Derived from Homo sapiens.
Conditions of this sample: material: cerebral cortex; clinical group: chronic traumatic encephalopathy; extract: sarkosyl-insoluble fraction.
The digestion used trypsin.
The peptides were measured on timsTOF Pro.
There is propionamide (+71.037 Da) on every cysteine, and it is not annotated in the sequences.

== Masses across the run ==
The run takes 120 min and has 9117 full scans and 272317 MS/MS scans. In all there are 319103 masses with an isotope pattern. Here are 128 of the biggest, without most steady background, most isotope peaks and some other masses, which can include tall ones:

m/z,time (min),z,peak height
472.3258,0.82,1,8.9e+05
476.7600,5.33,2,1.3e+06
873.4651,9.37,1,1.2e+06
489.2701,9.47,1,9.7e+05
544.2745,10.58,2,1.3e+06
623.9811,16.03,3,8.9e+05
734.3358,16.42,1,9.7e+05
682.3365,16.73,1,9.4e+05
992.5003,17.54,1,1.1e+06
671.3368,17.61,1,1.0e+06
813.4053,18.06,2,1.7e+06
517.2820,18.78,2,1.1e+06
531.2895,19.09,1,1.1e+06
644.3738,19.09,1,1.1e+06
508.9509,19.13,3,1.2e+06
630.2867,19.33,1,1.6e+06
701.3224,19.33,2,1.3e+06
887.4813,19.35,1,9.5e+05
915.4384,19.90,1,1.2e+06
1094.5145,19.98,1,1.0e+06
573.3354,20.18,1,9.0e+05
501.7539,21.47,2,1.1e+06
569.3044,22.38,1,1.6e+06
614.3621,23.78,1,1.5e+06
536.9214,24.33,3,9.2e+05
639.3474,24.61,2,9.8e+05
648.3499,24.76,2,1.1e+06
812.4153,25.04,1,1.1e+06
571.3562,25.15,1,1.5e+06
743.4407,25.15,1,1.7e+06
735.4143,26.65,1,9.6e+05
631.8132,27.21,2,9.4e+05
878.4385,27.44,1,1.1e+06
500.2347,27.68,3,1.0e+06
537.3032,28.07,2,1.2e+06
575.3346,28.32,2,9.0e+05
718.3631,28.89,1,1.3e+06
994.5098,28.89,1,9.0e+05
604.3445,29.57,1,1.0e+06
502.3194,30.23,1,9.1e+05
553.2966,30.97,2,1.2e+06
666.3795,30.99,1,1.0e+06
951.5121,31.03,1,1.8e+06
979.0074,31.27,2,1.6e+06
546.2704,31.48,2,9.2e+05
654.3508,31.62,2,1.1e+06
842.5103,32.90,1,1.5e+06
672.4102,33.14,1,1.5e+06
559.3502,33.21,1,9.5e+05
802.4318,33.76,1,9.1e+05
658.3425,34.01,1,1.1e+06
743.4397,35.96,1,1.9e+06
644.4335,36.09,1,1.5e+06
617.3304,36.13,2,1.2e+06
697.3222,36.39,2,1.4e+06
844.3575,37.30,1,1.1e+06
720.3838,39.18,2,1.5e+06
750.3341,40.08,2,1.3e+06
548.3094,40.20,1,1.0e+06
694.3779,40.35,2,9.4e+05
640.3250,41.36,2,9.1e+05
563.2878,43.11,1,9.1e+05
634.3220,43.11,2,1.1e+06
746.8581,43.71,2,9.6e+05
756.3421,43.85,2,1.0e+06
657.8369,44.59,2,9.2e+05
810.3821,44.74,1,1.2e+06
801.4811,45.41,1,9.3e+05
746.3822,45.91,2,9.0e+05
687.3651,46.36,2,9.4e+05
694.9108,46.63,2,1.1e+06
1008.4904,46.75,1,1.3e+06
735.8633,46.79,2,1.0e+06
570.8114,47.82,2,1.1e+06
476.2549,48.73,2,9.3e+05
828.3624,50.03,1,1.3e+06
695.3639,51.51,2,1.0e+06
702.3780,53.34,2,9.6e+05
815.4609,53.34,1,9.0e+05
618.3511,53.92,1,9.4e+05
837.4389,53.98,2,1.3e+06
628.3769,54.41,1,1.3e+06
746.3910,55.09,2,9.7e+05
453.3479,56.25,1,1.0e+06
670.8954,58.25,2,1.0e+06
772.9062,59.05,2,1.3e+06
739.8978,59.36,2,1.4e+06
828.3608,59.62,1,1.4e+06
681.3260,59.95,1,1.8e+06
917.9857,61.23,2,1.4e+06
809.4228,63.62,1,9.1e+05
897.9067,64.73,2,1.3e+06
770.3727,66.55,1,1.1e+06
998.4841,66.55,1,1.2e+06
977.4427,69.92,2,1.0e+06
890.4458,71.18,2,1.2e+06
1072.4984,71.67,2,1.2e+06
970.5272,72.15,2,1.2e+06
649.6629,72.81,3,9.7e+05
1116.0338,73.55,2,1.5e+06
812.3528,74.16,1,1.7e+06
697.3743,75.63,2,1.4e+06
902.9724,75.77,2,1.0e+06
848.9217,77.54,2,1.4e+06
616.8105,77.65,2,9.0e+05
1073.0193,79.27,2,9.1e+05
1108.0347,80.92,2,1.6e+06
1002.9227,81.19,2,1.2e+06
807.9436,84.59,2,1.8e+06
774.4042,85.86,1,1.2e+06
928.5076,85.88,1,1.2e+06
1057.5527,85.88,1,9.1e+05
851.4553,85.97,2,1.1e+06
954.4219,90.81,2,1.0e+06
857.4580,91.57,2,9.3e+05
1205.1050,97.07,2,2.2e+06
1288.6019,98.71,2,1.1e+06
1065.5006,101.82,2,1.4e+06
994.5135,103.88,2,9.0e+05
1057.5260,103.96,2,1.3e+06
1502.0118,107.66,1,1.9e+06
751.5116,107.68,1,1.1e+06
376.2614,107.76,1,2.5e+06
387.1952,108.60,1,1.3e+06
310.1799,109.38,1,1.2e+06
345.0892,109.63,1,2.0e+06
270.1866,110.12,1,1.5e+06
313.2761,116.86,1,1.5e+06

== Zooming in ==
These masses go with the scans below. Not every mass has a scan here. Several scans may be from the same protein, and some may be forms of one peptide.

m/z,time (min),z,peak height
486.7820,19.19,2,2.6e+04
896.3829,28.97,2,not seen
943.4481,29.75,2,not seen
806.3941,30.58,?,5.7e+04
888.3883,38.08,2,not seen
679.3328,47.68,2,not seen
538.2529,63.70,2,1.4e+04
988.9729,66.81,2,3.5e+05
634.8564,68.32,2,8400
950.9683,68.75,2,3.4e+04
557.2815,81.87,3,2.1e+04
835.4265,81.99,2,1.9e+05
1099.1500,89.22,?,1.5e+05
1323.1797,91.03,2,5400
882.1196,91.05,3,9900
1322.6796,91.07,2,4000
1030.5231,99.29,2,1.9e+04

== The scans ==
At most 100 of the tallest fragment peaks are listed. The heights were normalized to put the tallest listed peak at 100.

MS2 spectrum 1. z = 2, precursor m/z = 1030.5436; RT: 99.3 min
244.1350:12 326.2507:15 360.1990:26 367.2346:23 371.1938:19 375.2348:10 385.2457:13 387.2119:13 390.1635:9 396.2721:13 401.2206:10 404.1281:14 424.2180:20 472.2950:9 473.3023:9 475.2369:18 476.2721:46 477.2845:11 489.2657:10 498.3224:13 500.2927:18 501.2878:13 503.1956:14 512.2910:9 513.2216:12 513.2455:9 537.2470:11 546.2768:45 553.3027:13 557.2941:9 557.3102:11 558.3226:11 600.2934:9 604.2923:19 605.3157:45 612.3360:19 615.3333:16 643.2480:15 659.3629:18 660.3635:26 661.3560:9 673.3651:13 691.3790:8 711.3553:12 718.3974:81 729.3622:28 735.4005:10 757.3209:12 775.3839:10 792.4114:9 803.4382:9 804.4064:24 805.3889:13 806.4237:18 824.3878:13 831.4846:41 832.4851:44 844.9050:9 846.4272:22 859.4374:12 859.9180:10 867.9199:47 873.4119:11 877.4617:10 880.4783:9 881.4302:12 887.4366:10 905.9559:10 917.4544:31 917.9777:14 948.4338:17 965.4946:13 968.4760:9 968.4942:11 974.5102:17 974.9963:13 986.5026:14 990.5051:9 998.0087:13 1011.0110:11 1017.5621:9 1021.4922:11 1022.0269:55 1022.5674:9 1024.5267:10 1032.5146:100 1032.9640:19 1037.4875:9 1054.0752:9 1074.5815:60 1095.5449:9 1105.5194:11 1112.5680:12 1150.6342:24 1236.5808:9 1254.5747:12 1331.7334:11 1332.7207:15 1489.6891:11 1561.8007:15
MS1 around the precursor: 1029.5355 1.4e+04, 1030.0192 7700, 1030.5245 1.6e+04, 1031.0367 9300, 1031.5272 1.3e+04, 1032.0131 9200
Match: ILVCGGDGTVGWILETIDK (secure)
Protein: Diacylglycerol kinase alpha (DGKA, P23743)
Annotation: a(4) 472.2950; y(4) 476.2721; b(4) 500.2927; b(5) 557.3102; y(5) 605.3157; b(7)-H2O 711.3553; y(6) 718.3974; b(7) 729.3622; y(7) 831.4846; a(9) 859.4374; y(16)²⁺ 867.9199; b(9) 887.4366; y(17)²⁺ 917.4544; y(18)-NH3²⁺ 965.4946; b(10)-H2O 968.4942; b(10) 986.5026; y(8) 1017.5621; p-NH3²⁺ 1022.0269; y(9) 1074.5815; y(12) 1331.7334

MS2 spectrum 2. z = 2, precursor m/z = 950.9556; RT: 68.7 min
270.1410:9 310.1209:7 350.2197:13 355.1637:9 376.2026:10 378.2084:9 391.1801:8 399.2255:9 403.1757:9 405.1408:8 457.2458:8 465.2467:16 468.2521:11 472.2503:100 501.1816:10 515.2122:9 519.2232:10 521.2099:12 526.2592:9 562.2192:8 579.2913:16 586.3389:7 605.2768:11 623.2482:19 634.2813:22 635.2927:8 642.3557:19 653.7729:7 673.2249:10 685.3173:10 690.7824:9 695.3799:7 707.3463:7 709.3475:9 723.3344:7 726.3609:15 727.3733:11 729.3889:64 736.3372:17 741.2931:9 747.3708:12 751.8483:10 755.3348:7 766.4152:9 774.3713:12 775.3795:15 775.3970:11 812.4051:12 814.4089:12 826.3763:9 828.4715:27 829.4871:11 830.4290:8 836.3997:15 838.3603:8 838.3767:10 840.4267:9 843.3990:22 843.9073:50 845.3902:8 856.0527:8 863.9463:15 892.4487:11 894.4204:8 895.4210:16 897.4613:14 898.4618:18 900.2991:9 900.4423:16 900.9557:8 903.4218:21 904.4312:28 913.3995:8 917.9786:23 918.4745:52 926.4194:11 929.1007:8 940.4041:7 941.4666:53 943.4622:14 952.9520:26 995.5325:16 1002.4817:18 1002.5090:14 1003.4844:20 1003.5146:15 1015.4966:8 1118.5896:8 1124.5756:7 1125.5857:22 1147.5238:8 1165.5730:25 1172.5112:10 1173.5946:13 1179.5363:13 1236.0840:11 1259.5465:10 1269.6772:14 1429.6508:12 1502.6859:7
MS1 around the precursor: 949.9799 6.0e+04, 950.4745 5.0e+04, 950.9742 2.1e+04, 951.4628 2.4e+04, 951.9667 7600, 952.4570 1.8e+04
Match: ILGDCYYCVSGLPEAR (secure)
Protein: Adenylate cyclase type 5 (ADCY5, O95622) (or a close relative)
Annotation: b(4) 399.2255; y(4) 472.2503; CYY internal 501.1816; y(6) 642.3557; y(7) 729.3889; b(6) 736.3372; y(12)²⁺ 751.8483; y(8) 828.4715; y(15)²⁺ 894.4204; y(9) 1002.5090; y(9) isotope 1003.5146; y(10) 1165.5730; b(9) 1172.5112; b(10) 1259.5465; b(12) 1429.6508; y(12) 1502.6859

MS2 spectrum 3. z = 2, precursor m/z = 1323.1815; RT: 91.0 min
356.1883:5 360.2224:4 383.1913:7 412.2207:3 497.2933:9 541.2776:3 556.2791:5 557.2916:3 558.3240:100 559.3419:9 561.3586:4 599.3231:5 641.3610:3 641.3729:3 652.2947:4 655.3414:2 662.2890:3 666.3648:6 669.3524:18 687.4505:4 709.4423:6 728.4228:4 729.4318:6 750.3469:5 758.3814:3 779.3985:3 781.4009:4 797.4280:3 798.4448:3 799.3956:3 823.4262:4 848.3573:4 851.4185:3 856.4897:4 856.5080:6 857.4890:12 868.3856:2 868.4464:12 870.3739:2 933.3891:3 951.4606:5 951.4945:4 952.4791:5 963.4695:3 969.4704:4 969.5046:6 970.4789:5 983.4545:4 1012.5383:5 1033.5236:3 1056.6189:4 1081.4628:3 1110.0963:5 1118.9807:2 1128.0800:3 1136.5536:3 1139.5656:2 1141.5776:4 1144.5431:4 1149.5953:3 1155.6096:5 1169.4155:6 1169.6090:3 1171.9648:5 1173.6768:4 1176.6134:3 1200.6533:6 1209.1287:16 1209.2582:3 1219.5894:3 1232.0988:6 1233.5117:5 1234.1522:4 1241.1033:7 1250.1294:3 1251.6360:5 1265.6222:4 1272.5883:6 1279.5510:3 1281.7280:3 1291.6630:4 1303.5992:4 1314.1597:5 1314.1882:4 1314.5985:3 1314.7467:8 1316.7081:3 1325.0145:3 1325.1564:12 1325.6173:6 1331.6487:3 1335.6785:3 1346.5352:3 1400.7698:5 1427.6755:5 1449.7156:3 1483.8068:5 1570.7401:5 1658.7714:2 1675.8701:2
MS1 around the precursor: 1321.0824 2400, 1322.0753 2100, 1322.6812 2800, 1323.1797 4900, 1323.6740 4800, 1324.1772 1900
Match: DIAQQLQATCTSLGSSIQGLPTNVK at M+1 (favoured); else DIAQQLQ(deam)ATCTSLGSSIQGLPTNVK (outside chance)
Protein: Perilipin-3 (PLIN3, O60664), if the peptide is right
Annotation under the best match: y(3) 360.2224; PTNV internal 412.2207; b(5) 556.2791; y(5) 558.3240; a(6) 641.3610; b(6) 669.3524; y(7) 728.4228; y(7) isotope 729.4318; b(7)-H2O 779.3985; b(7) 797.4280; b(8)-NH3 851.4185; y(8) 856.4897; y(8) isotope 857.4890; b(8) 868.4464; b(9)-H2O 951.4945; b(9)-NH3 952.4791; b(9) 969.5046; y(10) 1056.6189; y(12) 1200.6533; p-NH3²⁺ 1314.1597; b(12)-NH3 1314.5985; b(12) 1331.6487; y(14) 1400.7698; b(13)-NH3 1427.6755; y(15)-H2O 1483.8068; b(15)-H2O 1570.7401; b(16)-NH3 1658.7714; y(16) 1675.8701

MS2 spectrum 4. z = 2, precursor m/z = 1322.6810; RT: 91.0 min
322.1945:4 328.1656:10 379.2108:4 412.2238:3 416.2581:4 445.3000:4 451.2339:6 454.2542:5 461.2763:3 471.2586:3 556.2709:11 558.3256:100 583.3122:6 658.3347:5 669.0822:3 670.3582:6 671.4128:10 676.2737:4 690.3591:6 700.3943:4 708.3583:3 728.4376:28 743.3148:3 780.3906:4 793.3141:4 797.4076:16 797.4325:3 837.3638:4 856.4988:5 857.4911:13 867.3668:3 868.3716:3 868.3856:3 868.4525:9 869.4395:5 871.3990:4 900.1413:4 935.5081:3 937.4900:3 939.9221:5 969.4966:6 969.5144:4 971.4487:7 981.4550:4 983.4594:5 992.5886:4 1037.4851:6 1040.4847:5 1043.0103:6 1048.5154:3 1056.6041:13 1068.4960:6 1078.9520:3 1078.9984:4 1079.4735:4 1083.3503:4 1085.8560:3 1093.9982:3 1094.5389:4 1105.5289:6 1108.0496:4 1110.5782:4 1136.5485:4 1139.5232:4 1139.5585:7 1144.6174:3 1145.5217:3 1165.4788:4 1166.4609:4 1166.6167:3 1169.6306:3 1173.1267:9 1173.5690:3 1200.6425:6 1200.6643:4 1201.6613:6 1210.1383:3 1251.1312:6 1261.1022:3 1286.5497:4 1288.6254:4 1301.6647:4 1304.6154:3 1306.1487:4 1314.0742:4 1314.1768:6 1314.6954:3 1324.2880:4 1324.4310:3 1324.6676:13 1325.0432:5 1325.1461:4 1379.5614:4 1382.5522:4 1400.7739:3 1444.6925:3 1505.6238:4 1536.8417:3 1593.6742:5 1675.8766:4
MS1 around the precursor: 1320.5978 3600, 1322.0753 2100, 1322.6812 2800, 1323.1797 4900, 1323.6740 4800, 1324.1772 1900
Match: DIAQQLQATCTSLGSSIQGLPTNVK (secure)
Protein: Perilipin-3 (PLIN3, O60664)
Annotation: y(4) 461.2763; b(5) 556.2709; y(5) 558.3256; y(6) 671.4128; y(7) 728.4376; b(7)-NH3 780.3906; b(7) 797.4076; y(8) 856.4988; b(8) 868.4525; b(9) 969.4966; y(10) 1056.6041; y(22)²⁺ 1173.1267; y(12) 1200.6643; y(12) isotope 1201.6613; p-NH3²⁺ 1314.1768; y(14) 1400.7739; b(13) 1444.6925; y(16) 1675.8766

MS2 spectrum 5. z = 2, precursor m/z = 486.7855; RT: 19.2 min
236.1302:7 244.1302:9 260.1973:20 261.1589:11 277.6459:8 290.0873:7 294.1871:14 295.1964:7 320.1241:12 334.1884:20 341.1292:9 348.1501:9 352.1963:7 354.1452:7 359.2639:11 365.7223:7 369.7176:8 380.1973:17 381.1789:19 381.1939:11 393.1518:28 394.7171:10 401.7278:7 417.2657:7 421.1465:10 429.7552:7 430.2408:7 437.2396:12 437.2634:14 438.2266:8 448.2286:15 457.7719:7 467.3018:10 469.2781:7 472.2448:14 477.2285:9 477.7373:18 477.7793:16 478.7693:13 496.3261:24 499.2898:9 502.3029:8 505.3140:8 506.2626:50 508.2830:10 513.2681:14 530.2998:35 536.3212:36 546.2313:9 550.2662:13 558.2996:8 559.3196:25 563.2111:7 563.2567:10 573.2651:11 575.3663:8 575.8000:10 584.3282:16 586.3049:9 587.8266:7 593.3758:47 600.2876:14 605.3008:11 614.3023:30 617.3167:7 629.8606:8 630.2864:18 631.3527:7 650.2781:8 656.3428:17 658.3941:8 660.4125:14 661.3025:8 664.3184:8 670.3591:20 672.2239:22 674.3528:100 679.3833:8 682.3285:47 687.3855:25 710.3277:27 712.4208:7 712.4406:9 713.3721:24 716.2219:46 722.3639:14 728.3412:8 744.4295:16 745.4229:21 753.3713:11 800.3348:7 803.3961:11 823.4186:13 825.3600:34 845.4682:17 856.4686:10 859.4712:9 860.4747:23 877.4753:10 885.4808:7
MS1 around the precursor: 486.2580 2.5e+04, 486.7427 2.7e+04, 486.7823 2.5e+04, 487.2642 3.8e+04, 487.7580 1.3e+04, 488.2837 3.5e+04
Match: no confident match

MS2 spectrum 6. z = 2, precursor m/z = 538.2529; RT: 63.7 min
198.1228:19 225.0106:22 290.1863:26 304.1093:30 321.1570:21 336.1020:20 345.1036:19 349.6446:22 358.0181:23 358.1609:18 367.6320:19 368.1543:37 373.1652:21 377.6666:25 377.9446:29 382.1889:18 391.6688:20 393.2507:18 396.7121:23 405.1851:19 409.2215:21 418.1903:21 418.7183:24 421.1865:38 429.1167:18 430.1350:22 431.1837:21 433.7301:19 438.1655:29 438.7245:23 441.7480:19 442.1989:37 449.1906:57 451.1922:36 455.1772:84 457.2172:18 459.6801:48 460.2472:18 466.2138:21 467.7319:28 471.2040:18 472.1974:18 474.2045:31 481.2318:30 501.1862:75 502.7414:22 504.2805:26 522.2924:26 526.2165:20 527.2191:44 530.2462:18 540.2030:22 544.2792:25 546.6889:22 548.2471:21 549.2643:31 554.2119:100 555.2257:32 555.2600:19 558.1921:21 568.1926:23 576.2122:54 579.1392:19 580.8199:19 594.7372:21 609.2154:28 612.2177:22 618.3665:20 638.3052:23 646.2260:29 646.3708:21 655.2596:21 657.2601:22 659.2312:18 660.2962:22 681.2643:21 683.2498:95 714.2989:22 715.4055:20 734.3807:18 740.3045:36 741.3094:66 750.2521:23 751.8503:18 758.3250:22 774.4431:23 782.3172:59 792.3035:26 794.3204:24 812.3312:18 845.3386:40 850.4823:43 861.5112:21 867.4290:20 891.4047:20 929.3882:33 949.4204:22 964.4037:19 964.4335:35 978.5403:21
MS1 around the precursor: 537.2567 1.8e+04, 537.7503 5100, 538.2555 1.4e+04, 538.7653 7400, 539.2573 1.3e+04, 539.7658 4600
Match: no reliable match

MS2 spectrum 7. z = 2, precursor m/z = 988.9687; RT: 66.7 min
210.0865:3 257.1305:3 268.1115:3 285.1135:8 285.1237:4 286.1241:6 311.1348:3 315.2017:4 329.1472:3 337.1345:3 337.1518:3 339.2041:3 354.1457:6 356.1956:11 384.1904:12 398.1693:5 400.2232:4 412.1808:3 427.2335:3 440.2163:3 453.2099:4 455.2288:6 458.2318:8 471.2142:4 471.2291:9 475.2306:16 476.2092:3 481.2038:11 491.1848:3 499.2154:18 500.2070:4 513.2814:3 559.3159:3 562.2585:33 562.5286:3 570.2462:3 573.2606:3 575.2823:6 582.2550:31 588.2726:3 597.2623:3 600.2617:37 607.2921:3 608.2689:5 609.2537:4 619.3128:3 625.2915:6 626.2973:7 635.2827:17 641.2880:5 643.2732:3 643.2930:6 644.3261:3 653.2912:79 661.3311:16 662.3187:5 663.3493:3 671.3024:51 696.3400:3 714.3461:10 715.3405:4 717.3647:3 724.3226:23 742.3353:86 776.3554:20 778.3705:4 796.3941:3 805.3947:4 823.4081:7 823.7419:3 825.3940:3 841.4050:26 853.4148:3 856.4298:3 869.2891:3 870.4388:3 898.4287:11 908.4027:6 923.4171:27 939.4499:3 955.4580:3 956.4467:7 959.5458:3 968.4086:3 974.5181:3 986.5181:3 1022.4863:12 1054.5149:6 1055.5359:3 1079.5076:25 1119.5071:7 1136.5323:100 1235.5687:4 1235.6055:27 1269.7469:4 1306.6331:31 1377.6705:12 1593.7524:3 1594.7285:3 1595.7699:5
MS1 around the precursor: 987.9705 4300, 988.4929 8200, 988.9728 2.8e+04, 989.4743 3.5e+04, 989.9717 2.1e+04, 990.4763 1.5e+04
Match: GT(-h2o)GGVDTAAVGSVFDVSNADR (outside chance); else GTGGVDTAAVGS(-h2o)VFDVSNADR (outside chance)
The fragments leave the site open.
Protein: Creatine kinase M-type (CKM, P06732), if the peptide is right
Annotation under the best match: y(4) 475.2306; y(5) 562.2585; b(7) 570.2462; b(8) 641.2880; y(6) 661.3311; y(7) 776.3554; y(17)-NH3²⁺ 853.4148; y(8) 923.4171; b(12) 955.4580; y(9) 1022.4863; b(13) 1054.5149

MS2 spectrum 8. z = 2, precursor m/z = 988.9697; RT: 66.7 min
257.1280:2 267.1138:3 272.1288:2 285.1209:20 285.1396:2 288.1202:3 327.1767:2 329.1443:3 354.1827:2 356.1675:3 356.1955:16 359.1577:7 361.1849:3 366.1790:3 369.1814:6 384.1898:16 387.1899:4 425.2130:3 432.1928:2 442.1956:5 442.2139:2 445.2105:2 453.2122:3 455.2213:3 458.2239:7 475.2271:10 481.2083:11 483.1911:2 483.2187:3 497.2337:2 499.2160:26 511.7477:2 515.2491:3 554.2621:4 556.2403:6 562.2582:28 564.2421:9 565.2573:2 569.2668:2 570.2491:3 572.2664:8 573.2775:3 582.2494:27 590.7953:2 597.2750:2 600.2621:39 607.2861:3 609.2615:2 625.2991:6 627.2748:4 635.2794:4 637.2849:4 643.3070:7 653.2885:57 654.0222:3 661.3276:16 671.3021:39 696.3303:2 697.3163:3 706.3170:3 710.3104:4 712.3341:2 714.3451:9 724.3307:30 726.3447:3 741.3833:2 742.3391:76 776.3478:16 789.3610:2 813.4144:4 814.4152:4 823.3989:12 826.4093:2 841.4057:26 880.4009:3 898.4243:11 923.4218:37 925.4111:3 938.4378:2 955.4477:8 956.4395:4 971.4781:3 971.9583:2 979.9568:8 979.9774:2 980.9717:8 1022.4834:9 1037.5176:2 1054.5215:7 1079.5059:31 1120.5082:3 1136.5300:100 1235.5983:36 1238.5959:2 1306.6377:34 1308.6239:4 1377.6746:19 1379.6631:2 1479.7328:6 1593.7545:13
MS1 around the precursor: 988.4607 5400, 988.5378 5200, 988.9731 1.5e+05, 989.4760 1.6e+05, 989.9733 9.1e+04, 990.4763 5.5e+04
Match: GT(-h2o)GGVDTAAVGSVFDVSNADR (uncertain); else GTGGVDT(-h2o)AAVGSVFDVSNADR (outside chance); else GTGGVDTAAVGS(-h2o)VFDVSNADR (outside chance); else GTGGVD(-h2o)TAAVGSVFDVSNADR (outside chance)
The fragments leave the site open.
Protein: Creatine kinase M-type (CKM, P06732), if the peptide is right
Annotation under the best match: b(5) 354.1827; y(3) 361.1849; y(4) 475.2271; y(5) 562.2582; b(7) 570.2491; y(6)-H2O 643.3070; y(6) 661.3276; b(9) 712.3341; y(7) 776.3478; y(8) 923.4218; b(12) 955.4477; p-H2O²⁺ 979.9568; y(9) 1022.4834; b(13) 1054.5215

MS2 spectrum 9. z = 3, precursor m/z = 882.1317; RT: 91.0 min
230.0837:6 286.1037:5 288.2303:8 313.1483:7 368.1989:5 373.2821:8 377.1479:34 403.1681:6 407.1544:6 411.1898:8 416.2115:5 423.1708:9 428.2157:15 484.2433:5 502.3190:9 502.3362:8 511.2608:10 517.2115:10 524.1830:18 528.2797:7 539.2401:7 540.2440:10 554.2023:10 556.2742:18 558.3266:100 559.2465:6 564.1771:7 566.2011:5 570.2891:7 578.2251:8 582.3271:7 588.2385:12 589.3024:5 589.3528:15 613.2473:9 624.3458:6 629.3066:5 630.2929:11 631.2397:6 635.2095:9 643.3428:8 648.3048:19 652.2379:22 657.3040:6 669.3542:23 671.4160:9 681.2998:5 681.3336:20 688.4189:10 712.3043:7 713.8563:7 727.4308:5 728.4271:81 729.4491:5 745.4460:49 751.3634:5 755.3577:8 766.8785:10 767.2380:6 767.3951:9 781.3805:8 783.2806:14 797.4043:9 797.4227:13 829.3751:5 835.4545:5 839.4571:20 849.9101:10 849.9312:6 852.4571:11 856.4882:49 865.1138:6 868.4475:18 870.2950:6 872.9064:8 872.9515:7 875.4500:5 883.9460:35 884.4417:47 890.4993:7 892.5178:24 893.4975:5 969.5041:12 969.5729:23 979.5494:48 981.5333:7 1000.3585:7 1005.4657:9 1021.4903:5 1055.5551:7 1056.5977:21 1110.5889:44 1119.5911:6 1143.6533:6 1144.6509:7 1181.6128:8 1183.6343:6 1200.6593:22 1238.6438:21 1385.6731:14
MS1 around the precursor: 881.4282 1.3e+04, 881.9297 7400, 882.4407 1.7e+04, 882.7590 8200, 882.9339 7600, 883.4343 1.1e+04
The same neutral mass as scan 4, in a different charge state and at about the same time. Recurring here: scan 4's b(8), b(9), y(5), y(6), y(7), y(8), y(10) and y(12).
Match: DIAQQLQATCTSLGSSIQGLPTNVK (secure)
Protein: Perilipin-3 (PLIN3, O60664)
Annotation: b(4)-NH3 411.1898; SSIQ internal 416.2115; b(4) 428.2157; a(5) 528.2797; b(5)-NH3 539.2401; b(5) 556.2742; y(5) 558.3266; b(6) 669.3542; y(6) 671.4160; y(7) 728.4271; b(7) 797.4227; y(8)-NH3 839.4571; y(8) 856.4882; b(8) 868.4475; b(9) 969.5041; y(9) 969.5729; y(10) 1056.5977; y(11) 1143.6533; y(11) isotope 1144.6509; y(12)-NH3 1183.6343; y(12) 1200.6593
Likely co-fragmented peptide: NDFM(ox)GAMSFGVSELLK, charge 2, m/z 881.42; its peaks: y(3) 373.2821; b(3) 377.1479; b(4) 524.1830; y(5) 589.3528; b(6) 652.2379; y(7) 745.4460; b(7) 783.2806; y(8) 892.5178; y(9) 979.5494; y(10) 1110.5889; y(12) 1238.6438

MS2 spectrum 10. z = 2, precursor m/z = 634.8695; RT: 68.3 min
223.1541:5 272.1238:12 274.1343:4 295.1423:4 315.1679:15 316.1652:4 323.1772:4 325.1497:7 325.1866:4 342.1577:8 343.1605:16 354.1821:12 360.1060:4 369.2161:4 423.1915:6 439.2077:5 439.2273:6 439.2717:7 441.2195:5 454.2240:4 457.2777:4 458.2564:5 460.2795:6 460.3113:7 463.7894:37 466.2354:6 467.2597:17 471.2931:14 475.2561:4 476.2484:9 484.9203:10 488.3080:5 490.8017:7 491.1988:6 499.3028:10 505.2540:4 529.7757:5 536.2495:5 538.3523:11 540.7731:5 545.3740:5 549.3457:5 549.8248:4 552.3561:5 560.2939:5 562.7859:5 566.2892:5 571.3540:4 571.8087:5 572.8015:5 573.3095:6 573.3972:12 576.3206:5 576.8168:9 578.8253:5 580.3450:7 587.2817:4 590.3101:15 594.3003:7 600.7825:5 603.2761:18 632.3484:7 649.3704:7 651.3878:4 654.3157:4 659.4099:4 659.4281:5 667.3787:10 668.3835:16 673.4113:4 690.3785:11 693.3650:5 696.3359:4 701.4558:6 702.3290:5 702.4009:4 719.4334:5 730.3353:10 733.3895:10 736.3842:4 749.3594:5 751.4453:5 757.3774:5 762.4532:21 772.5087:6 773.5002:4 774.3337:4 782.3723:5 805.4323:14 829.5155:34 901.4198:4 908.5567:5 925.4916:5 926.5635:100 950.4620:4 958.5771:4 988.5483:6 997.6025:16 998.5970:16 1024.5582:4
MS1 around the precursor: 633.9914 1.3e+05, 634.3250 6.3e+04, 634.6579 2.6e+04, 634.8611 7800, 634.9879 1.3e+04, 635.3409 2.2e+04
Match: N(deam)GVAPGAQILSIK (probable)
Protein: Tripeptidyl-peptidase 2 (TPP2, P29144)
Annotation: b(3) 272.1238; a(4) 315.1679; b(4)-H2O 325.1497; GVAP internal 325.1866; b(4) 343.1605; b(5)-NH3 423.1915; y(4) 460.3113; y(9)²⁺ 463.7894; PGAQI internal 467.2597; y(10)²⁺ 499.3028; y(5) 573.3972; PGAQIL internal 580.3450; b(8) 696.3359; y(6) 701.4558; y(8) 829.5155; y(9)-H2O 908.5567; y(9) 926.5635; y(10) 997.6025; y(10) isotope 998.5970

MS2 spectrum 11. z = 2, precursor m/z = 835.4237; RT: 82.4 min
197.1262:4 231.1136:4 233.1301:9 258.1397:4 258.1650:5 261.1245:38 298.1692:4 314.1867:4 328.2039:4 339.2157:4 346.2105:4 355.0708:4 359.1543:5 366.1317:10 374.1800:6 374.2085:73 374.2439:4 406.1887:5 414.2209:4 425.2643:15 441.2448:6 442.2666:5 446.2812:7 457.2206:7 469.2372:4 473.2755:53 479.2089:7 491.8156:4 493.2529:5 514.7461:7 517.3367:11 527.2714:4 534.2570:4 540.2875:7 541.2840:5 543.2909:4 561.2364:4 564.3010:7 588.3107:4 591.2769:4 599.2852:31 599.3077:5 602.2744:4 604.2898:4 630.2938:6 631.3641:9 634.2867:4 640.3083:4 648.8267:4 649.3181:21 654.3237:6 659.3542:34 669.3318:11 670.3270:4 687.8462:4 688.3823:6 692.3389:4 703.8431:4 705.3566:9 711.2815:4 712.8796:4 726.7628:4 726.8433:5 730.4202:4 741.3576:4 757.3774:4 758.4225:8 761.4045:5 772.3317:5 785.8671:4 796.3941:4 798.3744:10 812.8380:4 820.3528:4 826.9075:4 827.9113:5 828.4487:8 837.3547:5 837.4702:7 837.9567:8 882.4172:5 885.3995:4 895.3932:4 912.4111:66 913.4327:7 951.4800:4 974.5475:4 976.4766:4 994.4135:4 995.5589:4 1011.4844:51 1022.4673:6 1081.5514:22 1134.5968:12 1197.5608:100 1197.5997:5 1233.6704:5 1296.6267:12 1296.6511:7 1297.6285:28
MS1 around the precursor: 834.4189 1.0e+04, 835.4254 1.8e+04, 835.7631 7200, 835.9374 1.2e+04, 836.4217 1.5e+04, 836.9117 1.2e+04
Match: (+26)-SFLVWVNEEDHLR (probable)
Protein: Creatine kinase M-type (CKM, P06732)
Annotation: a(2) 233.1301; b(2) 261.1245; a(3) 346.2105; b(3) 374.2085; y(3) 425.2643; b(4) 473.2755; y(4) 540.2875; y(9)²⁺ 599.2852; a(5) 631.3641; y(10)-NH3²⁺ 640.3083; y(10)²⁺ 648.8267; b(5) 659.3542; y(5) 669.3318; y(11)²⁺ 705.3566; b(6) 758.4225; y(6) 798.3744; p-NH3²⁺ 826.9075; y(7)-NH3 895.3932; y(7) 912.4111; y(8) 1011.4844; y(9) 1197.5608; y(10) 1296.6267

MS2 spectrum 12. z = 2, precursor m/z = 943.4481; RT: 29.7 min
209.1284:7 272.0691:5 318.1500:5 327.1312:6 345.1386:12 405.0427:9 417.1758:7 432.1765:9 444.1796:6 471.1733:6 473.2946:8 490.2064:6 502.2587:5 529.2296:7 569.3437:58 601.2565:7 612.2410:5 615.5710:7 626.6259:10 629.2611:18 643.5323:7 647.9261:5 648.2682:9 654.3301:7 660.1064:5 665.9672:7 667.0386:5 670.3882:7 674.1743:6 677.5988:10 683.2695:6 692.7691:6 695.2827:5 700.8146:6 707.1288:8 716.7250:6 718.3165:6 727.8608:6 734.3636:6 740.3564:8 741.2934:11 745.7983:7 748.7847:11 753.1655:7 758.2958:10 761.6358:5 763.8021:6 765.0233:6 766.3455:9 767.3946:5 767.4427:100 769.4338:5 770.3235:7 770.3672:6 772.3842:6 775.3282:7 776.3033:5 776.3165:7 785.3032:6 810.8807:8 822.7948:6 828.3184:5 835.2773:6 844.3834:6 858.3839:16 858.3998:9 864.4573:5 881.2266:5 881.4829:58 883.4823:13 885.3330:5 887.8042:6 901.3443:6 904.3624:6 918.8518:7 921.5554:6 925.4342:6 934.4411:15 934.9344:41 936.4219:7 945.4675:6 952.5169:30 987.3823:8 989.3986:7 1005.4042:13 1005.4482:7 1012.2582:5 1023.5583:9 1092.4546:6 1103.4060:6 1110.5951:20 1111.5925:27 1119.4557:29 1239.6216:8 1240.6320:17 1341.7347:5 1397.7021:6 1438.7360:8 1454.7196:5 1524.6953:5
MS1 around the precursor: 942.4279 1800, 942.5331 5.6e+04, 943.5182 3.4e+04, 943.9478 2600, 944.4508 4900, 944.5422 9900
Match: SQESGGTESAANPTPSPIR (secure)
Protein: G protein-regulated inducer of neurite outgrowth 3 (GPRIN3, Q6ZVF9)
Annotation: b(3)-H2O 327.1312; b(3) 345.1386; b(4) 432.1765; y(5) 569.3437; b(7)-H2O 629.2611; y(6) 670.3882; y(15)²⁺ 727.8608; b(8)-H2O 758.2958; y(7) 767.4427; b(8) 776.3033; y(8)-NH3 864.4573; y(8) 881.4829; p-H2O²⁺ 934.4411; p-NH3²⁺ 934.9344; y(9) 952.5169; b(11)-H2O 987.3823; b(11) 1005.4042; y(10) 1023.5583; y(11) 1110.5951; y(11) isotope 1111.5925; b(12) 1119.4557; y(12) 1239.6216; y(14) 1397.7021; y(15) 1454.7196

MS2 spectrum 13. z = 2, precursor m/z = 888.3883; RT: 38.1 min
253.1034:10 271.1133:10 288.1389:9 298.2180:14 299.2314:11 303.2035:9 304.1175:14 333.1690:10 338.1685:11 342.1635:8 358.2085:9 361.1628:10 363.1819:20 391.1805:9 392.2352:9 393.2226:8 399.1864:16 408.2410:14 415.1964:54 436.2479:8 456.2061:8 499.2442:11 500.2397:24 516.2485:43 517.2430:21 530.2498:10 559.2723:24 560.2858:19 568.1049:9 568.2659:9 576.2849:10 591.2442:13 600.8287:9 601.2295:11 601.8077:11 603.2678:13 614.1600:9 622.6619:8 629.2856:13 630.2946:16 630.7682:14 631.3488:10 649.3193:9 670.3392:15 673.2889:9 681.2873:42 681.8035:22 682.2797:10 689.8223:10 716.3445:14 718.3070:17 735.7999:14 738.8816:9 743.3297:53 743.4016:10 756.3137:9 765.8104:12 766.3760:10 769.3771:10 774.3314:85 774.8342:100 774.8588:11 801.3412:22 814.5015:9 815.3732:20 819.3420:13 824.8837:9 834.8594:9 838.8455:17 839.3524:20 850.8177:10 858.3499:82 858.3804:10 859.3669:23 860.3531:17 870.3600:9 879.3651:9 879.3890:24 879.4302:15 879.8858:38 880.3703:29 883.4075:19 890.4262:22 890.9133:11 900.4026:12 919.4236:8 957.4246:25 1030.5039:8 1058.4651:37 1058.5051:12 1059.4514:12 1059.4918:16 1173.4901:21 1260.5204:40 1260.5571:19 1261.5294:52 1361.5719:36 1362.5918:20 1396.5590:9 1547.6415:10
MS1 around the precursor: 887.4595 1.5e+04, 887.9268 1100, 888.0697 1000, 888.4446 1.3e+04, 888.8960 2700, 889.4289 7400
Match: VEWTSDTVDNEHMGR (secure)
Protein: E3 ubiquitin-protein ligase PPP1R11 (PPP1R11, O60927)
Annotation: y(3) 363.1819; b(3) 415.1964; y(4) 500.2397; b(4) 516.2485; b(5) 603.2678; y(5) 629.2856; y(11)²⁺ 630.7682; y(12)²⁺ 681.2873; b(6) 718.3070; y(6) 743.3297; y(13)-NH3²⁺ 765.8104; y(13)²⁺ 774.3314; y(13)²⁺ isotope 774.8342; b(14)²⁺ 801.3412; b(7) 819.3420; y(14)²⁺ 838.8455; y(14)²⁺ isotope 839.3524; y(7) 858.3499; p-H2O²⁺ 879.3890; p-NH3²⁺ 879.8858; b(8)-H2O 900.4026; y(8) 957.4246; y(9) 1058.4651; y(10) 1173.4901; y(11) 1260.5204; y(11) isotope 1261.5294; y(12) 1361.5719; b(12)-NH3 1396.5590; y(13) 1547.6415

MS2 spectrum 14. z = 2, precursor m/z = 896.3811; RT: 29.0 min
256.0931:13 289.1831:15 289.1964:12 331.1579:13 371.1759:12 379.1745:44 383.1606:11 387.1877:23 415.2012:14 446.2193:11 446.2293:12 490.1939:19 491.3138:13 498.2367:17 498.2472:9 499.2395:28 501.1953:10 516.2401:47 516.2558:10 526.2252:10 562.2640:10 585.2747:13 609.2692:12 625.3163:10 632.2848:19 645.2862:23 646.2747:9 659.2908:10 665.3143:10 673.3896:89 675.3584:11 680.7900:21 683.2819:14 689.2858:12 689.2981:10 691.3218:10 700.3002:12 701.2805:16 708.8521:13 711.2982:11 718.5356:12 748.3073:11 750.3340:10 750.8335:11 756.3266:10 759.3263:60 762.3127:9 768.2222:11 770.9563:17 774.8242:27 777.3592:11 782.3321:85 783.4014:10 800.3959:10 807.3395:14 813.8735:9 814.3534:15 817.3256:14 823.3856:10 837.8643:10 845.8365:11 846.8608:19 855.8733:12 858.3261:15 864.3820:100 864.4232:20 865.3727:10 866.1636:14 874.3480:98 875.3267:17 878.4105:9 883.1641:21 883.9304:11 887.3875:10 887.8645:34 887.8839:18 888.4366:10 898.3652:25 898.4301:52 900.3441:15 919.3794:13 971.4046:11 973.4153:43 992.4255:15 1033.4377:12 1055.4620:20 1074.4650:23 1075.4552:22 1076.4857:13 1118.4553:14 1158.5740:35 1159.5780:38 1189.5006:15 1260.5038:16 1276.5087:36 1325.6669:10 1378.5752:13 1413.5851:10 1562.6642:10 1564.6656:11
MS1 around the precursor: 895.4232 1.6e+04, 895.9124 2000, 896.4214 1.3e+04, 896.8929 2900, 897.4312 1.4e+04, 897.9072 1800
Relative to scan 13, the neutral mass is about 15.99 Da heavier. The peaks in common include that scan's b(3) and b(4). Shifted by that mass: scan 13's y(3) to 379.1745, y(5) to 645.2862, y(6) to 759.3263, y(7) to 874.3480, y(8) to 973.4153.
Match: VEWTSDTVDNEHM(ox)GR (secure)
Protein: E3 ubiquitin-protein ligase PPP1R11 (PPP1R11, O60927)
Annotation: y(3) 379.1745; b(3) 415.2012; WTSD internal 490.1939; b(4)-H2O 498.2367; b(4) 516.2401; b(5)-H2O 585.2747; y(5) 645.2862; y(12)²⁺ 689.2858; b(6)-H2O 700.3002; y(13)-CH4SO²⁺ 750.3340; y(13)-CH4SO²⁺ isotope 750.8335; y(6) 759.3263; y(13)²⁺ 782.3321; y(14)²⁺ 846.8608; p-CH4SO²⁺ 864.3820; y(7) 874.3480; p-H2O²⁺ 887.3875; p-NH3²⁺ 887.8645; p-H2O²⁺ isotope 887.8839; y(8) 973.4153; b(9) 1033.4377; y(9) 1074.4650; y(10) 1189.5006; b(11) 1276.5087; b(12) 1413.5851

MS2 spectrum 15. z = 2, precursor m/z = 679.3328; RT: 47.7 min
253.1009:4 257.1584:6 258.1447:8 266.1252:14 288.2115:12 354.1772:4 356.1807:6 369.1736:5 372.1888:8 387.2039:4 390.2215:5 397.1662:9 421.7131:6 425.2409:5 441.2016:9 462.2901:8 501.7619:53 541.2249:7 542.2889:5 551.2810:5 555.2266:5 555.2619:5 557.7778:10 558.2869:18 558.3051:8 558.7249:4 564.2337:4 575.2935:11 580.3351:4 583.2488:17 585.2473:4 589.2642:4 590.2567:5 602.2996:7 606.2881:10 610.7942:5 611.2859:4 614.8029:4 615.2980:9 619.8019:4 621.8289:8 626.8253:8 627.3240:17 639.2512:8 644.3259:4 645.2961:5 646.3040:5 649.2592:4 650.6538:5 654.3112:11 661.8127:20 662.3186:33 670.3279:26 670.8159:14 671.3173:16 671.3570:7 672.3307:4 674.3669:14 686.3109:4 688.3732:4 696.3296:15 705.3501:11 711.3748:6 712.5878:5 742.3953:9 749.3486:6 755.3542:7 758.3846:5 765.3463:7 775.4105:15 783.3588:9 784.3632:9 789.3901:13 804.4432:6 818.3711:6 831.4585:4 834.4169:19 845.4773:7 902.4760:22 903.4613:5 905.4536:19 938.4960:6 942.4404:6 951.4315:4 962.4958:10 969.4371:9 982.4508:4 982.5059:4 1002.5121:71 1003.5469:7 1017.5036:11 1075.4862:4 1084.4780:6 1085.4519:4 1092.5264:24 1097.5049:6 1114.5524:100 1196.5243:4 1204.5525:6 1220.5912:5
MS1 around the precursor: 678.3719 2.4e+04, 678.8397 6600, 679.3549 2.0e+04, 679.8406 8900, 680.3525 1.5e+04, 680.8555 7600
Match: HQMWLSWNQK (secure)
Protein: Perilipin-3 (PLIN3, O60664)
Annotation: y(2)-H2O 257.1584; y(2)-NH3 258.1447; b(2) 266.1252; a(3) 369.1736; y(3)-NH3 372.1888; WLS internal 387.2039; b(3) 397.1662; y(4) 575.2935; b(4) 583.2488; y(9)²⁺ 610.7942; y(5)-H2O 644.3259; y(5)-NH3 645.2961; y(5) 662.3186; p-H2O²⁺ 670.3279; p-NH3²⁺ 670.8159; p-NH3²⁺ isotope 671.3173; b(5) 696.3296; y(6)-NH3 758.3846; b(6)-H2O 765.3463; y(6) 775.4105; b(6) 783.3588; b(6) isotope 784.3632; b(7)-H2O 951.4315; b(7) 969.4371; y(8)-NH3 1075.4862; y(8) 1092.5264; y(9) 1220.5912

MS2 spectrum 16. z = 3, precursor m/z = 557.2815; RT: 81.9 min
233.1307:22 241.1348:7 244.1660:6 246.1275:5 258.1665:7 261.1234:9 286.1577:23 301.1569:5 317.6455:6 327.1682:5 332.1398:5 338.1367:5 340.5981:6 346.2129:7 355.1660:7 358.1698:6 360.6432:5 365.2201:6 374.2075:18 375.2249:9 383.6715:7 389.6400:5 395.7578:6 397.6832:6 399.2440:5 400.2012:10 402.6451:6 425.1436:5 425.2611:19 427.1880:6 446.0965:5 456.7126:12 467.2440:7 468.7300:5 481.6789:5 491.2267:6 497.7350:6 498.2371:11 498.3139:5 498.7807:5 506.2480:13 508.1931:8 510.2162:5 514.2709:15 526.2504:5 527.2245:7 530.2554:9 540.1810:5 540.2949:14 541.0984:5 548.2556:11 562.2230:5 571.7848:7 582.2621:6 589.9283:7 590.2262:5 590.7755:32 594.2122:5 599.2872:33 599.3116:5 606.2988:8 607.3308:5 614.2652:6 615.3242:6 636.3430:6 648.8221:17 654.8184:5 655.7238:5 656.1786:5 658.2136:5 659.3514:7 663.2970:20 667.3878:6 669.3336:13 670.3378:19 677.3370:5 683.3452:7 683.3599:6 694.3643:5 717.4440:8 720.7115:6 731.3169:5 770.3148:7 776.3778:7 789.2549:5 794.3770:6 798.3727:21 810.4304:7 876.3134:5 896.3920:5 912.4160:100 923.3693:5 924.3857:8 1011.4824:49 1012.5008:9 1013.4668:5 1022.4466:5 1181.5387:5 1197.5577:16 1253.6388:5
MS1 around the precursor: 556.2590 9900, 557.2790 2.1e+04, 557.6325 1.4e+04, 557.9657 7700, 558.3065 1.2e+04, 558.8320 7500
Same neutral mass as scan 11, at another charge. Shared peaks include that scan's y(4), y(5), y(6), y(7), y(8), y(9), y(9)²⁺ and y(10)²⁺.
Match: (+26)-SFLVWVNEEDHLR (favoured)
Protein: Creatine kinase M-type (CKM, P06732), if the peptide is right
Annotation: a(2) 233.1307; b(2) 261.1234; VW internal 286.1577; a(3) 346.2129; b(3) 374.2075; WVN internal 400.2012; y(3) 425.2611; y(7)²⁺ 456.7126; y(8)-NH3²⁺ 497.7350; y(8)²⁺ 506.2480; y(4) 540.2949; y(9)-NH3²⁺ 590.7755; y(9)²⁺ 599.2872; y(10)²⁺ 648.8221; b(5) 659.3514; y(5) 669.3336; y(6) 798.3727; y(7) 912.4160; y(8) 1011.4824; y(9) 1197.5577

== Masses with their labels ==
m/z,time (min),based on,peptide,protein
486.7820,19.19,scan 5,no label,-
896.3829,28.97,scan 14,VEWTSDTVDNEHM(ox)GR,PPP1R11
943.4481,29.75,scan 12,SQESGGTESAANPTPSPIR,GPRIN3
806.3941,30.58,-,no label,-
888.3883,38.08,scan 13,VEWTSDTVDNEHMGR,PPP1R11
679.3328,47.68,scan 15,HQMWLSWNQK,PLIN3
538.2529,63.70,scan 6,no label,-
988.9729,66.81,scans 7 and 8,GT(-h2o)GGVDTAAVGSVFDVSNADR (uncertain),"CKM, if the peptide is right"
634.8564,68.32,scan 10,N(deam)GVAPGAQILSIK,TPP2
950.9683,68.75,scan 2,ILGDCYYCVSGLPEAR,ADCY5 (or a close relative)
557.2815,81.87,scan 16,(+26)-SFLVWVNEEDHLR (uncertain),"CKM, if the peptide is right"
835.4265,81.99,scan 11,(+26)-SFLVWVNEEDHLR,CKM
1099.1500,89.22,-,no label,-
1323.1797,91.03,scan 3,DIAQQLQATCTSLGSSIQGLPTNVK at M+1 (uncertain),"PLIN3, if the peptide is right"
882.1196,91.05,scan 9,DIAQQLQATCTSLGSSIQGLPTNVK,PLIN3
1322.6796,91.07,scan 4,DIAQQLQATCTSLGSSIQGLPTNVK,PLIN3
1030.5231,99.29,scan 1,ILVCGGDGTVGWILETIDK,DGKA

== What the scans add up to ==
- Scans 4, 9 and 15: 2 peptides of Perilipin-3 (PLIN3, O60664). These scans cover residues 298-307 and 332-356 of its 434 residues. Scan 3 may belong here too.